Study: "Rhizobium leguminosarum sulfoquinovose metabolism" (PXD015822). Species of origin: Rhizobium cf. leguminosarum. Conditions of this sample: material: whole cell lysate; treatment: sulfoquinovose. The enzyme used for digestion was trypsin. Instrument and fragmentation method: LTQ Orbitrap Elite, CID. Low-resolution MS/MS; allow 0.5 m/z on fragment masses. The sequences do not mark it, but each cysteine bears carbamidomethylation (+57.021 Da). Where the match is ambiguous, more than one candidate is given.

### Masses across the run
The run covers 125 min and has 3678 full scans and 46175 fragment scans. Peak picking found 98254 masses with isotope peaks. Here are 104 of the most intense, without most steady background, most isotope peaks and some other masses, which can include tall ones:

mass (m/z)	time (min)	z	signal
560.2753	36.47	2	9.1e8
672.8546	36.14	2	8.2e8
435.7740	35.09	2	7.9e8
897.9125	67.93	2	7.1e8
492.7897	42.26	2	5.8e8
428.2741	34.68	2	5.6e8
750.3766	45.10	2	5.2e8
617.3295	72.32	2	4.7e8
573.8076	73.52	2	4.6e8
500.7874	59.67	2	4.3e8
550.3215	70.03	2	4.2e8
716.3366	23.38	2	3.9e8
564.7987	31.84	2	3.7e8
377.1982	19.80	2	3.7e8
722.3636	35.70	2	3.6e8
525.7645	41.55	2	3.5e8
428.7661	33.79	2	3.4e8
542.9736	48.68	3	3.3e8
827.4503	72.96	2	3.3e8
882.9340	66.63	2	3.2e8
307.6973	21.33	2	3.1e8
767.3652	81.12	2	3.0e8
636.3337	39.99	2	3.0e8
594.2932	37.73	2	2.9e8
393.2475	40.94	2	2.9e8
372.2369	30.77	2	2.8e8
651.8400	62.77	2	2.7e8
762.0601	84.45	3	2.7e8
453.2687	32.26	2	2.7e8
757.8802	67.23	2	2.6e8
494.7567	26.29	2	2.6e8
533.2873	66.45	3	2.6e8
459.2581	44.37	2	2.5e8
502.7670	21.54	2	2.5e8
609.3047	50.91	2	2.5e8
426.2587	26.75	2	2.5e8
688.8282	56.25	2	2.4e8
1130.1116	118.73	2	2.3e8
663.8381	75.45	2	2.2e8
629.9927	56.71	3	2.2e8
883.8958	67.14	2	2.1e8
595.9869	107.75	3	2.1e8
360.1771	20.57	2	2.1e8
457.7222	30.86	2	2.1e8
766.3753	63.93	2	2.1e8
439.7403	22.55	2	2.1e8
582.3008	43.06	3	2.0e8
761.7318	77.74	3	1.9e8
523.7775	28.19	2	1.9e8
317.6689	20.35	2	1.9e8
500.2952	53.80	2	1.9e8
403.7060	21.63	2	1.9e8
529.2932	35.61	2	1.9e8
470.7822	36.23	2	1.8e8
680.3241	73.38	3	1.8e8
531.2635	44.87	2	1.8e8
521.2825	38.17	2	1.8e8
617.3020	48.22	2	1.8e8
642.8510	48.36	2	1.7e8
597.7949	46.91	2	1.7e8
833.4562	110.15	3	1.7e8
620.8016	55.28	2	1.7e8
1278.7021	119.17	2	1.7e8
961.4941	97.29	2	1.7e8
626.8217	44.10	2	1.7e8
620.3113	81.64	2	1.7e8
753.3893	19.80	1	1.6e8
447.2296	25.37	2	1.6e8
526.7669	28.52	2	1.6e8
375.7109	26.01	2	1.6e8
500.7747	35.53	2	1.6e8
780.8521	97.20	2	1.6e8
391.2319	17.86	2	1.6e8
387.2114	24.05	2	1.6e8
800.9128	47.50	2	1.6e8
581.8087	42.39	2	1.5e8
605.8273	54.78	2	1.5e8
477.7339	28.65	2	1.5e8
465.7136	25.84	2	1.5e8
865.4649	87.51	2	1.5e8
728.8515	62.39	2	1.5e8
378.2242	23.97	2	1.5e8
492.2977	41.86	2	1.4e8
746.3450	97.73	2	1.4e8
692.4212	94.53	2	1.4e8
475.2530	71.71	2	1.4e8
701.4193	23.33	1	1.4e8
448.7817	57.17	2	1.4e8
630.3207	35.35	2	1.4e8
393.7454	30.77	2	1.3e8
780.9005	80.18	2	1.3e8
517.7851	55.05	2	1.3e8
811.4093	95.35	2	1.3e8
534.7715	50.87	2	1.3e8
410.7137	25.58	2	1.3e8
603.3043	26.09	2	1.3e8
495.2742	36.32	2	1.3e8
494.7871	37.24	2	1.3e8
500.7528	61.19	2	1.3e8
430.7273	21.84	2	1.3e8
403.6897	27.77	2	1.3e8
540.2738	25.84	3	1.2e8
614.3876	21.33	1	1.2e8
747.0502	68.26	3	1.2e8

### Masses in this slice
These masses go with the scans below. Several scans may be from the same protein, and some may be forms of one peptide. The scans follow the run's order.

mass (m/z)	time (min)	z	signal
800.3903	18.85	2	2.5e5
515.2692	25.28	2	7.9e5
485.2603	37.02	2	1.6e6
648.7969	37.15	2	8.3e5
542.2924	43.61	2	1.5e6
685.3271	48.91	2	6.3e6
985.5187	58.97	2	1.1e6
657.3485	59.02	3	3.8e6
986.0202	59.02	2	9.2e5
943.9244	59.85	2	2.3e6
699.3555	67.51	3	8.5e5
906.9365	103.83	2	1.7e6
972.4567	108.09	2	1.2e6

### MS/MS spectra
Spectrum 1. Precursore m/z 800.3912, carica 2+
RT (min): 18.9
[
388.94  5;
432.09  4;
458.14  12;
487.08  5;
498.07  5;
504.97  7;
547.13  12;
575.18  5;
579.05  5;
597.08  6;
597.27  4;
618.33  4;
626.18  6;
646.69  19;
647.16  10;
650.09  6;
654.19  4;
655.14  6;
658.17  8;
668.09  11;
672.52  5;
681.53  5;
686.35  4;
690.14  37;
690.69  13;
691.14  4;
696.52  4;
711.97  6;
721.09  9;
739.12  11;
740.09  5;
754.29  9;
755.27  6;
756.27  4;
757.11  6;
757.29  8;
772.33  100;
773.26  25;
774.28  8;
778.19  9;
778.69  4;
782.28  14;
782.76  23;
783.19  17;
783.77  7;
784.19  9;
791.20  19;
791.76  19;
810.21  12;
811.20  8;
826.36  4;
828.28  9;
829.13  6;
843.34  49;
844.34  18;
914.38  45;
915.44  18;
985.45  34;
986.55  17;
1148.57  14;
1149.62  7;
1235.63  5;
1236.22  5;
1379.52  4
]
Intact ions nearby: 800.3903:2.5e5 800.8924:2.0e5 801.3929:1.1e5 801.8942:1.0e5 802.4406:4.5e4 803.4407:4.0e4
Hits:
1) GYSGSYAAAPQGTNKK	very strong
Fragment assignments: {"y7": 772.33, "y8": 843.34, "y9": 914.38, "y14++": 690.14, "y10": 985.45, "y7 isotope": 773.26, "p-H2O++": 791.20, "y13++": 646.69, "y9 isotope": 915.44, "y8 isotope": 844.34, "y10 isotope": 986.55, "y11": 1148.57, "y9++": 458.14, "b9-H2O": 810.21, "y5": 547.13, "b8-H2O": 739.12, "b7-H2O": 668.09, "y7-H2O": 754.29, "b9": 828.28, "b9-H2O isotope": 811.20, "b8": 757.29, "y11 isotope": 1149.62, "b9 isotope": 829.13, "b6-H2O": 597.08, "b8-H2O isotope": 740.09, "y12": 1235.63, "y14": 1379.52, "y8-NH3": 826.36, "y12++": 618.33}

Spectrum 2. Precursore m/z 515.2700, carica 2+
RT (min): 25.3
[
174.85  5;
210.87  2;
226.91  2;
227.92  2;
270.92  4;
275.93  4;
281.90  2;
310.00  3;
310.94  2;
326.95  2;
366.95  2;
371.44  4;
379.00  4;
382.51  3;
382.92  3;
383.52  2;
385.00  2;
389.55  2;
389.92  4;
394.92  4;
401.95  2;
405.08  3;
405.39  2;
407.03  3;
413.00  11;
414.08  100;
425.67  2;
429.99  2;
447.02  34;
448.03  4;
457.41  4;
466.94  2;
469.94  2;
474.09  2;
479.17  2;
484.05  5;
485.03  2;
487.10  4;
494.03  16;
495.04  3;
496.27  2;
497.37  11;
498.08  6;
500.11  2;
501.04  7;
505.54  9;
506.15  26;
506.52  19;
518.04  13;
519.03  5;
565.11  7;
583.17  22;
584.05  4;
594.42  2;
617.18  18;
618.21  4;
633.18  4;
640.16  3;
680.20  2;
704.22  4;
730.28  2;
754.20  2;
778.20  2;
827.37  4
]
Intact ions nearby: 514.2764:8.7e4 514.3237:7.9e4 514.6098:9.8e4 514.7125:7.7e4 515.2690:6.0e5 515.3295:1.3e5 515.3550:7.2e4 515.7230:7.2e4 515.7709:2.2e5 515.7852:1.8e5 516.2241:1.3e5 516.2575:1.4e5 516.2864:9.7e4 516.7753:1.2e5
Hits:
1) DSPLVAGNTR	very strong
Fragment assignments: {"y8++": 414.08, "y4": 447.02, "p-H2O++": 506.15, "b6": 583.17, "y6": 617.18, "b5-H2O": 494.03, "y5": 518.04, "b4": 413.00, "y5-NH3": 501.04, "b6-H2O": 565.11, "a5": 484.05, "y5 isotope": 519.03, "y4 isotope": 448.03, "b4-H2O": 394.92, "b6 isotope": 584.05, "y6 isotope": 618.21, "y8": 827.37, "y2": 275.93, "b5-H2O isotope": 495.04, "b7": 640.16, "b8": 754.20, "a4": 385.00, "y5-H2O": 500.11, "y7": 730.28, "b3-H2O": 281.90}

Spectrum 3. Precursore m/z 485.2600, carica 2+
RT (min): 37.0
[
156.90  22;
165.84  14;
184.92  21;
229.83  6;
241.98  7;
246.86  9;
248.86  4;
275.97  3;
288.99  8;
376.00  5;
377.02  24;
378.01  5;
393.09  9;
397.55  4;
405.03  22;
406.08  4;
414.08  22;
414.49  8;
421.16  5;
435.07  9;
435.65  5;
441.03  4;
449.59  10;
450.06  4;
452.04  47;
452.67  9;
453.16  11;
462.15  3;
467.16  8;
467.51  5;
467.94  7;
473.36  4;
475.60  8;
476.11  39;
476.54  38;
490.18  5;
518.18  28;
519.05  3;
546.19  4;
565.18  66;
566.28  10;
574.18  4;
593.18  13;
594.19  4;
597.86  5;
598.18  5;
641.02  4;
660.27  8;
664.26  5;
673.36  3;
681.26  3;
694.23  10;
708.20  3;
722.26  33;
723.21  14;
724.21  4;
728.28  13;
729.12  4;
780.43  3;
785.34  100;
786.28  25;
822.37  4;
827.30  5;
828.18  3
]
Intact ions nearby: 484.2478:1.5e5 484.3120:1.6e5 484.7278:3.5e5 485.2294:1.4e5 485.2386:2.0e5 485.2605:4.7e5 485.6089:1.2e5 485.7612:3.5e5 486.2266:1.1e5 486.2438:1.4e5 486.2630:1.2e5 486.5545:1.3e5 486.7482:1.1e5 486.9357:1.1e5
Hits:
1) ALGYIYNR	very strong
Fragment assignments: {"y6": 785.34, "y4": 565.18, "y3": 452.04, "p-H2O++": 476.11, "b5": 518.18, "y6 isotope": 786.28, "b4": 405.03, "a2 or y1-H2O": 156.90, "b2": 184.92, "y5": 728.28, "y7++": 449.59, "y4 isotope": 566.28, "y3-NH3": 435.07, "y6++": 393.09, "y2": 288.99, "b3": 241.98, "y5 isotope": 729.12, "b4 isotope": 406.08, "b5 isotope": 519.05, "b6": 681.26}

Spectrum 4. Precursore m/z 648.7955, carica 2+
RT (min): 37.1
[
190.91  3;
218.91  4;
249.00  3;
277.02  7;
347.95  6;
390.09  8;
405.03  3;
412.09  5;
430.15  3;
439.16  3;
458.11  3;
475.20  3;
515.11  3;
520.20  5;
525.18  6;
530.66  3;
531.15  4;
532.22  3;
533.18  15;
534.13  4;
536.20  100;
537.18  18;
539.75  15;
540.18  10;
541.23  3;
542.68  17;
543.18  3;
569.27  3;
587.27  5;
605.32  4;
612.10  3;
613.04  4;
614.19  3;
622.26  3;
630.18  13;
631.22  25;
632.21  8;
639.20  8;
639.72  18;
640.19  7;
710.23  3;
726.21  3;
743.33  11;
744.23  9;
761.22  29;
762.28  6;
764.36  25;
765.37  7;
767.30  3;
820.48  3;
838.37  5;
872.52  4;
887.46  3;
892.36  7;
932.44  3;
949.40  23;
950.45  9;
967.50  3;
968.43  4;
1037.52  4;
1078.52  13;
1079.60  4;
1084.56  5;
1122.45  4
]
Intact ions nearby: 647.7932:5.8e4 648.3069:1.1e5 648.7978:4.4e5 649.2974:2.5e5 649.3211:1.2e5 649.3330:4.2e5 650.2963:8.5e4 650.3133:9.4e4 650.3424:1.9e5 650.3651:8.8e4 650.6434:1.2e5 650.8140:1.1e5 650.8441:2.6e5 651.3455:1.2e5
Hits:
1) SMEGQDLPTYR	very strong
Fragment assignments: {"y4": 536.20, "b7": 761.22, "b6-NH3 or y5-H2O": 631.22, "y6": 764.36, "y8": 949.40, "p-H2O++": 639.72, "y4 isotope": 537.18, "y9++": 539.75, "b5": 533.18, "b6-H2O": 630.18, "y9": 1078.52, "b7-H2O": 743.33, "y8 isotope": 950.45, "y6 isotope": 765.37, "y7": 892.36, "b7 isotope": 762.28, "b5 isotope": 534.13, "y10++": 605.32, "y9 isotope": 1079.60, "b10": 1122.45, "b5-H2O": 515.11, "b4": 405.03, "y3": 439.16, "y8-NH3": 932.44, "y8++": 475.20}

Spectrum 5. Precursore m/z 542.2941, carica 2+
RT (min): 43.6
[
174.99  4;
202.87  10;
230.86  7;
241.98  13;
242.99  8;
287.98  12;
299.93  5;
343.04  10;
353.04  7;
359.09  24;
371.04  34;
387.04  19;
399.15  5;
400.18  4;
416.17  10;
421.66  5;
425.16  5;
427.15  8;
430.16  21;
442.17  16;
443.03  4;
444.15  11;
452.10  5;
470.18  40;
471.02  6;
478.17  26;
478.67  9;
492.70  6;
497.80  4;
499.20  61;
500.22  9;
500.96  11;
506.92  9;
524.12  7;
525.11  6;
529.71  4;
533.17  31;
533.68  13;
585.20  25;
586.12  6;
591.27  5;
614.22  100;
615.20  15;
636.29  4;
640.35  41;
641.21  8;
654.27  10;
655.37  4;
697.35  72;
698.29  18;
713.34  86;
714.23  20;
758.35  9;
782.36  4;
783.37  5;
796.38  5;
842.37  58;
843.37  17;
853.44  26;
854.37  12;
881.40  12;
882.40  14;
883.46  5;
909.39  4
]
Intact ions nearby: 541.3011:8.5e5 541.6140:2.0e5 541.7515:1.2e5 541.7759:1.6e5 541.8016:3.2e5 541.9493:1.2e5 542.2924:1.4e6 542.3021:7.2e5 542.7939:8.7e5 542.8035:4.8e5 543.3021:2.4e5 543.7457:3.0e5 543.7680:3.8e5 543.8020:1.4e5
Hits:
1) AGIEVDPNLR	very strong
Fragment assignments: {"y5": 614.22, "y6": 713.34, "y4": 499.20, "y7": 842.37, "b5": 470.18, "b4": 371.04, "p-H2O++": 533.17, "y8++": 478.17, "b6": 585.20, "y6 isotope": 714.23, "y7 isotope": 843.37, "a5": 442.17, "y5 isotope": 615.20, "b3": 241.98, "y2": 287.98, "a9": 881.40, "a4": 343.04, "a7": 654.27, "y9++": 506.92, "y4 isotope": 500.22, "b4-H2O": 353.04, "b6 isotope": 586.12, "b5 isotope": 471.02, "b8": 796.38, "y7++": 421.66, "b5-H2O": 452.10, "y1": 174.99, "b9": 909.39}

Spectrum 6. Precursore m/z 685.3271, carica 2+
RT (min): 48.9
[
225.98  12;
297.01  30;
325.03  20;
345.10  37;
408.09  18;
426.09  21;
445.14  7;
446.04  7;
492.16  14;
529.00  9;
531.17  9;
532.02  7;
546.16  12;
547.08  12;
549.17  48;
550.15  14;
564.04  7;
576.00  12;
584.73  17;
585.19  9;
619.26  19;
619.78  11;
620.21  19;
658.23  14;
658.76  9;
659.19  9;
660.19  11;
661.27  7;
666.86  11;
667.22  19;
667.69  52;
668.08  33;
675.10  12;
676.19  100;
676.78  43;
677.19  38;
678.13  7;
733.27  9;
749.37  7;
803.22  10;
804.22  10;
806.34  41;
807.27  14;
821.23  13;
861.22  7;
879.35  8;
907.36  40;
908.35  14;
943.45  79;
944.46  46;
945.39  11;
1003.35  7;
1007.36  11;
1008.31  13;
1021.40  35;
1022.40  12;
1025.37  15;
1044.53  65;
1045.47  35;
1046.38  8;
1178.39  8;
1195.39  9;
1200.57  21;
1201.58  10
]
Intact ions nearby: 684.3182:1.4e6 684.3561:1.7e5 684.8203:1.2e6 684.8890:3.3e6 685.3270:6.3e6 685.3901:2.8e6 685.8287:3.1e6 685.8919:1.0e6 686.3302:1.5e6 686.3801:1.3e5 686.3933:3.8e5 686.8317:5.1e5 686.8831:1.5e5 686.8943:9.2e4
Hits:
1) GGSFNTEQGFGLR	very strong
Fragment assignments: {"p-H2O++": 676.19, "y5": 549.17, "y7": 806.34, "y8": 907.36, "y3": 345.10, "y9": 1021.40, "y10++": 584.73, "b10": 1025.37, "y4": 492.16, "y5 isotope": 550.15, "y8 isotope": 908.35, "y7 isotope": 807.27, "b10-NH3": 1008.31, "b8": 821.23, "y9 isotope": 1022.40, "b6-H2O": 546.16, "b7-H2O": 675.10, "b10-H2O": 1007.36, "b8-H2O": 803.22, "y5-H2O": 531.17, "b12": 1195.39, "b12-NH3": 1178.39, "b9-NH3": 861.22, "b5-NH3": 446.04, "y9-H2O": 1003.35, "b6": 564.04}

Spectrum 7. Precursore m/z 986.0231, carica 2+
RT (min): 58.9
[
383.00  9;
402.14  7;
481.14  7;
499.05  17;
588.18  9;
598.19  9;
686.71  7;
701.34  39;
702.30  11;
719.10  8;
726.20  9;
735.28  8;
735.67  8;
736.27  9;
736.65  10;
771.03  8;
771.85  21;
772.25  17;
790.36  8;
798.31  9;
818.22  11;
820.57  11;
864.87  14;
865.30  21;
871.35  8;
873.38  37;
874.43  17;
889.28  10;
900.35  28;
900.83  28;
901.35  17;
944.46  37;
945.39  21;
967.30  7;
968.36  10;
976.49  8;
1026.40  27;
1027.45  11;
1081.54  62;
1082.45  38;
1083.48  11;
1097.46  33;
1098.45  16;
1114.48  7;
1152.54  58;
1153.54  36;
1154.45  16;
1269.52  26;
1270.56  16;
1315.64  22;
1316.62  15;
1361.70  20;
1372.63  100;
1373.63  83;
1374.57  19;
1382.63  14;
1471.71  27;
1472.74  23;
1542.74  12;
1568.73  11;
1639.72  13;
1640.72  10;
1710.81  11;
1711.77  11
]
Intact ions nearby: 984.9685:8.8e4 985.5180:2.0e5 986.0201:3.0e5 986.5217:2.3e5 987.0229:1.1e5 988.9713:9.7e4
Hits:
1) AVAGEAVGYAHAGDLSVAALK at M+1	very strong
Fragment assignments: {"y14": 1372.63, "y14 isotope": 1373.63, "y11": 1081.54, "y12": 1152.54, "y7": 701.34, "y11 isotope": 1082.45, "y10": 944.46, "y9": 873.38, "y12 isotope": 1153.54, "b12": 1097.46, "y19++": 900.35, "y15": 1471.71, "b11": 1026.40, "b14": 1269.52, "y15 isotope": 1472.74, "y13": 1315.64, "y10 isotope": 945.39, "y16++": 771.85, "y9 isotope": 874.43, "b6": 499.05, "b14 isotope": 1270.56, "b12 isotope": 1098.45, "y13 isotope": 1316.62, "y18++": 864.87, "b15": 1382.63, "b18": 1639.72, "y16": 1542.74, "y7 isotope": 702.30, "b18++": 820.57, "b17": 1568.73, "b9": 818.22, "b11 isotope": 1027.45, "b19": 1710.81, "b18 isotope": 1640.72, "b10": 889.28, "y6": 588.18, "b7": 598.19, "y15++": 736.27, "y8-H2O": 798.31, "a9": 790.36, "b10-H2O": 871.35, "b16++": 735.28, "p-H2O++": 976.49, "b6-H2O": 481.14, "y14++": 686.71, "y4": 402.14}

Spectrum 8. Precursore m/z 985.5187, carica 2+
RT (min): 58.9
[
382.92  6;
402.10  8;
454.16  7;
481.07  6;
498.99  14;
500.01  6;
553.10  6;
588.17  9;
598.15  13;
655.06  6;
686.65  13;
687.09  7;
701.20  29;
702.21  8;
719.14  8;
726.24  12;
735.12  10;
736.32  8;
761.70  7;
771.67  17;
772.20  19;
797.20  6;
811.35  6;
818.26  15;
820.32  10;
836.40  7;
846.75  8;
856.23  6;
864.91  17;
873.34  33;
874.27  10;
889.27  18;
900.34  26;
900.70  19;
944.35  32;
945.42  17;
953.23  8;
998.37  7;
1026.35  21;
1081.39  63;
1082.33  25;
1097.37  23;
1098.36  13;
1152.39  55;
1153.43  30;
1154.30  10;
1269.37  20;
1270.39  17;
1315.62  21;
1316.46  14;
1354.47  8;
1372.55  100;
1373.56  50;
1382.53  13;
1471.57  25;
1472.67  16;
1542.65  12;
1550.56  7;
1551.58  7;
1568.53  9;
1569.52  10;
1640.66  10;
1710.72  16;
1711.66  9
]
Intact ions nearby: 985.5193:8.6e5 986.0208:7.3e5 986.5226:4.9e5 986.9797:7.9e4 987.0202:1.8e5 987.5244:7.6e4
Hits:
1) AVAGEAVGYAHAGDLSVAALK	very strong
Fragment assignments: {"y14": 1372.55, "y11": 1081.39, "y12": 1152.39, "y14 isotope": 1373.56, "y9": 873.34, "y10": 944.35, "y12 isotope": 1153.43, "y7": 701.20, "y19++": 900.34, "y11 isotope": 1082.33, "y15": 1471.57, "b12": 1097.37, "y13": 1315.62, "b11": 1026.35, "b14": 1269.37, "b10": 889.27, "y16++": 771.67, "b14 isotope": 1270.39, "y10 isotope": 945.42, "y18++": 864.91, "b19": 1710.72, "y15 isotope": 1472.67, "b9": 818.26, "b6": 498.99, "y13 isotope": 1316.46, "y14++": 686.65, "b15": 1382.53, "b7": 598.15, "b12 isotope": 1098.36, "y16": 1542.65, "b18++": 820.32, "b17 isotope": 1569.52, "y9 isotope": 874.27, "y6": 588.17, "b17": 1568.53, "a15 or y14-H2O": 1354.47, "y4": 402.10, "y7 isotope": 702.21, "b17-H2O isotope": 1551.58, "b17-H2O": 1550.56, "a11": 998.37, "y17++": 836.40, "b6 isotope": 500.01, "b6-H2O": 481.07, "b18-H2O++": 811.35, "b8": 655.06}

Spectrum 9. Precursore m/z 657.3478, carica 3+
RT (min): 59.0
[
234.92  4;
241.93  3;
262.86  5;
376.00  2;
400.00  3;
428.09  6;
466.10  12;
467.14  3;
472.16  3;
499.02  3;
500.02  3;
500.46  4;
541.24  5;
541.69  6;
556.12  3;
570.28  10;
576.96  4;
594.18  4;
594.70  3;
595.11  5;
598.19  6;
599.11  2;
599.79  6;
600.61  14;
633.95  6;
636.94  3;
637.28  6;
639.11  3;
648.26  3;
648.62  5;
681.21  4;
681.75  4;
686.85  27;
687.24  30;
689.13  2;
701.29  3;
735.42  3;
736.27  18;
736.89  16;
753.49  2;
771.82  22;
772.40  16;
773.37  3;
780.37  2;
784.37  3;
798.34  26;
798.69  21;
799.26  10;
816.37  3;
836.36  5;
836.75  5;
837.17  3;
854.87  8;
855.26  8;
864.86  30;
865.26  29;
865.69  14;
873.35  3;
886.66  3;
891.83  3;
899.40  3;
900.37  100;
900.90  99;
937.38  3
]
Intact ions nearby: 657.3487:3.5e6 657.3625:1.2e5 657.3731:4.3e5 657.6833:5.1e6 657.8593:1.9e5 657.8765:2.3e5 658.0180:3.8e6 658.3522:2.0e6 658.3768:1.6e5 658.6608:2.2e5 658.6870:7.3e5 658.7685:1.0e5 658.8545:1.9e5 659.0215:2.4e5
Same neutral mass as scan 8, at another charge and at about the same time. Recurring here: that scan's b7, y16++, y18++ and y19++.
Hits:
1) AVAGEAVGYAHAGDLSVAALK	very strong
Fragment assignments: {"y19++": 900.37, "y18++": 864.86, "y14++": 687.24, "y8-H2O": 798.34, "y16++": 771.82, "y15++": 736.27, "y19+++": 600.61, "y6-H2O or a7": 570.28, "b5": 428.09, "b7": 598.19, "b16++": 735.42, "y8": 816.37, "b7 isotope": 599.11}

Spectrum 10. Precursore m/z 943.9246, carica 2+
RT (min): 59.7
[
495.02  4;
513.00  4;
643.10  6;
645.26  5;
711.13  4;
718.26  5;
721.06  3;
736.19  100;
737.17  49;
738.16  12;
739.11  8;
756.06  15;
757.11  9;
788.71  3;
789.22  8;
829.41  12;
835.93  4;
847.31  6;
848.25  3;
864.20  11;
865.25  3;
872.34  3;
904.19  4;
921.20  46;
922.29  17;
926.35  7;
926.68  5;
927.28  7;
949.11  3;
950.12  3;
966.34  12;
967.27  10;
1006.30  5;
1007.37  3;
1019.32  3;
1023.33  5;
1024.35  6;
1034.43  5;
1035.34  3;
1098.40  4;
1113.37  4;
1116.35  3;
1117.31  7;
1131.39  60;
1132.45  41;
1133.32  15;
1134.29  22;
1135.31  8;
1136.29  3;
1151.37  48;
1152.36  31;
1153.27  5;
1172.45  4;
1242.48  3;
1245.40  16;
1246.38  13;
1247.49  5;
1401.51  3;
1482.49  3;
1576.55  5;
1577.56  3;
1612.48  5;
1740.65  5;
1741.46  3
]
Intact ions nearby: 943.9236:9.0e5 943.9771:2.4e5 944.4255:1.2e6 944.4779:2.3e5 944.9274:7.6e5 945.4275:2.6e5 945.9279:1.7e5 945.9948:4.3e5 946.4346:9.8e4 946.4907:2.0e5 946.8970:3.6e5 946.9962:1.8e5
Hits:
1) FYSDENPIGQPSFEEK	very strong
Fragment assignments: {"y6": 736.19, "y10": 1131.39, "y6 isotope": 737.17, "b10": 1151.37, "y8": 921.20, "y10 isotope": 1132.45, "b10 isotope": 1152.36, "b10-NH3": 1134.29, "y8 isotope": 922.29, "y11": 1245.40, "b6": 756.06, "y11 isotope": 1246.38, "b8": 966.34, "y7": 864.20, "b8 isotope": 967.27, "b6 isotope": 757.11, "b10-NH3 isotope": 1135.31, "y14": 1576.55, "b9": 1023.33, "b15": 1740.65, "b9-NH3": 1006.30, "y6-H2O": 718.26, "y9": 1034.43, "b4": 513.00, "y8-NH3": 904.19, "y10-H2O": 1113.37, "b4-H2O": 495.02, "b13": 1482.49, "y7 isotope": 865.25, "b9-NH3 isotope": 1007.37, "b15 isotope": 1741.46, "y9 isotope": 1035.34, "y14 isotope": 1577.56, "y14++": 788.71}

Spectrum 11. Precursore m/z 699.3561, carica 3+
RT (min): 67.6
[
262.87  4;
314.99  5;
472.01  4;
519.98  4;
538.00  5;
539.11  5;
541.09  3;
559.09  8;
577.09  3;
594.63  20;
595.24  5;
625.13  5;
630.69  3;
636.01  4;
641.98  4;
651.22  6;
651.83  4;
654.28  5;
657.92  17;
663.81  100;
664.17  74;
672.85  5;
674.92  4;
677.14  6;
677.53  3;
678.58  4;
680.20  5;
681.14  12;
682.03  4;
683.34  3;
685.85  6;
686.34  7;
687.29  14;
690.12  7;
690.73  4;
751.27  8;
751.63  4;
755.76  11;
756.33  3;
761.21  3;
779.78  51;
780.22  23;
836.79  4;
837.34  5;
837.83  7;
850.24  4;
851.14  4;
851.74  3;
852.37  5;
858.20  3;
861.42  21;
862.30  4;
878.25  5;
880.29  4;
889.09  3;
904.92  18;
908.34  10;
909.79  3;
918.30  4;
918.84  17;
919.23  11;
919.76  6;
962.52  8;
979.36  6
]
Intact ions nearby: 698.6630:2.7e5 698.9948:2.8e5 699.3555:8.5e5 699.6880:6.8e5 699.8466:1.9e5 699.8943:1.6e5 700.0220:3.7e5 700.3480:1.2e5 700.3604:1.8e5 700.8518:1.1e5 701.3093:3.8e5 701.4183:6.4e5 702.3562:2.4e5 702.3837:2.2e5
Hits:
1) GDDSYGISLATNHLIGLGHR	strong
Fragment assignments: {"y15++": 780.22, "y16++": 861.42, "y11++": 594.63, "y17++": 904.92, "b9": 908.34, "y14++": 751.27, "y10++": 559.09, "y18++": 962.52, "b10": 979.36, "b6": 595.24}

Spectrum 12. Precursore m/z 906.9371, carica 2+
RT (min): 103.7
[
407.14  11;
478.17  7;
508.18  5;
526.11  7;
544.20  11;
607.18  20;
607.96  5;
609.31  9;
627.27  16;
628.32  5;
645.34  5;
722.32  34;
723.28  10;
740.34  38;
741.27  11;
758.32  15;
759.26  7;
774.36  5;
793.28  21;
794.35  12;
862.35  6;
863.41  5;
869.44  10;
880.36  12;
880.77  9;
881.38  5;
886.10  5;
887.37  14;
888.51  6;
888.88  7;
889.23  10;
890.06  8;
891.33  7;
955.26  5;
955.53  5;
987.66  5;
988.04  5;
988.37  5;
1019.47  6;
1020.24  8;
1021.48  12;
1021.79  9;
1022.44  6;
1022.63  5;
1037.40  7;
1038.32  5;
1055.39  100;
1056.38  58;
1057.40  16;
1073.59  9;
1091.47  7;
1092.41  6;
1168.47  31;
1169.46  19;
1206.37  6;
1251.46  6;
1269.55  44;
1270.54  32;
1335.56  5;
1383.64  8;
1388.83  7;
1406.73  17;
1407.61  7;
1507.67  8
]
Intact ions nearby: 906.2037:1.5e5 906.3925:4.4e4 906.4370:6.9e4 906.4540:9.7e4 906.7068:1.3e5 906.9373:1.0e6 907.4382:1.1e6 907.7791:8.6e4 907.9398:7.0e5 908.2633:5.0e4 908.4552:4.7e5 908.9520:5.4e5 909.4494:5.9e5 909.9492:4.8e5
Hits:
1) TTDLLTLFDADEATMR	very strong
Fragment assignments: {"y9": 1055.39, "y9 isotope": 1056.38, "y11": 1269.55, "b7-H2O": 740.34, "y6": 722.32, "y11 isotope": 1270.54, "y10": 1168.47, "y7": 793.28, "y5": 607.18, "y10 isotope": 1169.46, "b13": 1406.73, "b6-H2O": 627.27, "b7": 758.32, "b8-H2O": 887.37, "y7 isotope": 794.35, "b5": 544.20, "y3": 407.14, "b7-H2O isotope": 741.27, "y6 isotope": 723.28, "b10-H2O": 1073.59, "b14": 1507.67, "b10": 1091.47, "b13 isotope": 1407.61, "b5-H2O": 526.11, "y9-H2O": 1037.40, "y8-NH3": 891.33, "b7 isotope": 759.26, "y4": 478.17, "b8-H2O isotope": 888.51, "y11-H2O": 1251.46, "b10 isotope": 1092.41, "b6-H2O isotope": 628.32, "b6": 645.34, "b12": 1335.56}

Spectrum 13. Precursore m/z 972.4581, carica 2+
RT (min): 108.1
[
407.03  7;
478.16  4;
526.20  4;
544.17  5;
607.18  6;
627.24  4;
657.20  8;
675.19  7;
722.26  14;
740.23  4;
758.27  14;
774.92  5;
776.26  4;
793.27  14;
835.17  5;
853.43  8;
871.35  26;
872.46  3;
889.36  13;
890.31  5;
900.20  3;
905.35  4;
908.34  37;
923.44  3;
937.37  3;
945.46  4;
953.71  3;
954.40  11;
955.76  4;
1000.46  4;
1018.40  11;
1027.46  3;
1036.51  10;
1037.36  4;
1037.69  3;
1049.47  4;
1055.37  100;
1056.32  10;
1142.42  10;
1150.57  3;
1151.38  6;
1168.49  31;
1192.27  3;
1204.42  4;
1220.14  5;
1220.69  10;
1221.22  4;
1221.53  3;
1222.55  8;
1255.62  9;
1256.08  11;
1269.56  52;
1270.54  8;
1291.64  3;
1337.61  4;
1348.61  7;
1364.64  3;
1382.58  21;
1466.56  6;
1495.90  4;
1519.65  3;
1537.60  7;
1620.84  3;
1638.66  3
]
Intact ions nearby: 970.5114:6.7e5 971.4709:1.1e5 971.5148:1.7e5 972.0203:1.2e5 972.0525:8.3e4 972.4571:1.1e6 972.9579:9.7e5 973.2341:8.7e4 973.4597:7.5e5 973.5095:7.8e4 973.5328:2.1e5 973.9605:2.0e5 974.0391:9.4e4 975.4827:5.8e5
Compared with scan 12, this peptide measures about 131.04 Da heavier. Recurring here: that scan's y3, y4, y5, y6, y7, y9, y10 and y11. Moved by the same mass: that scan's b5 to 675.19 (b6 here), b7 to 889.36 (b8 here), b10 to 1222.55 (b11 here), b12 to 1466.56 (b13 here), b13 to 1537.60 (b14 here).
Hits:
1) MTTDLLTLFDADEATMR	very strong
Fragment assignments: {"y9": 1055.37, "y11": 1269.56, "y8": 908.34, "y10": 1168.49, "b8-H2O": 871.35, "y12": 1382.58, "y7": 793.27, "b7-H2O": 758.27, "y6": 722.26, "b8": 889.36, "b9-H2O": 1018.40, "b9": 1036.51, "y9 isotope": 1056.32, "b6-H2O": 657.20, "b11": 1222.55, "y11 isotope": 1270.54, "y3": 407.03, "b6": 675.19, "b14": 1537.60, "b13": 1466.56, "y5": 607.18, "b5-H2O": 544.17, "y4": 478.16, "b12": 1337.61, "b15": 1638.66, "b14-H2O": 1519.65, "y10-H2O": 1150.57, "b8-H2O isotope": 872.46, "y12-H2O": 1364.64}

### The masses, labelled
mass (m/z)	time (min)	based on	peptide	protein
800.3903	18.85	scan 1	GYSGSYAAAPQGTNKK	tldD
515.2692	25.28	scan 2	DSPLVAGNTR	Transcriptional regulator (A0A1L3ZH94)
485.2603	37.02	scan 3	ALGYIYNR	Transcriptional regulator (A0A1L3ZH94)
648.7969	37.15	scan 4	SMEGQDLPTYR	Transcriptional regulator (A0A1L3ZH94)
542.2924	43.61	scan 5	AGIEVDPNLR	Transcriptional regulator (A0A1L3ZH94)
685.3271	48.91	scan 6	GGSFNTEQGFGLR	tldD
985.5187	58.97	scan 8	AVAGEAVGYAHAGDLSVAALK	tldD
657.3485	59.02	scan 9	AVAGEAVGYAHAGDLSVAALK	tldD
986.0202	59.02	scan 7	AVAGEAVGYAHAGDLSVAALK at M+1	tldD
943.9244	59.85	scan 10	FYSDENPIGQPSFEEK	tldD
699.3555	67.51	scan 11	GDDSYGISLATNHLIGLGHR	Transcriptional regulator (A0A1L3ZH94)
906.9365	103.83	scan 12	TTDLLTLFDADEATMR	tldD
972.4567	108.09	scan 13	MTTDLLTLFDADEATMR	tldD

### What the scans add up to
- Scans 1, 6, 7, 8, 9, 10, 12 and 13: 6 peptides of Metalloprotease TldD (tldD, A0A179BLJ6, Rhizobium leguminosarum). These scans cover residues 1-17, 51-84 and 96-127 of its 471 residues.
- Scans 2, 3, 4, 5 and 11: 5 peptides of Transcriptional regulator (BMW22_24855, A0A1L3ZH94, Rhizobium leguminosarum). These scans cover residues 33-42, 51-58, 157-187 and 215-224 of its 346 residues.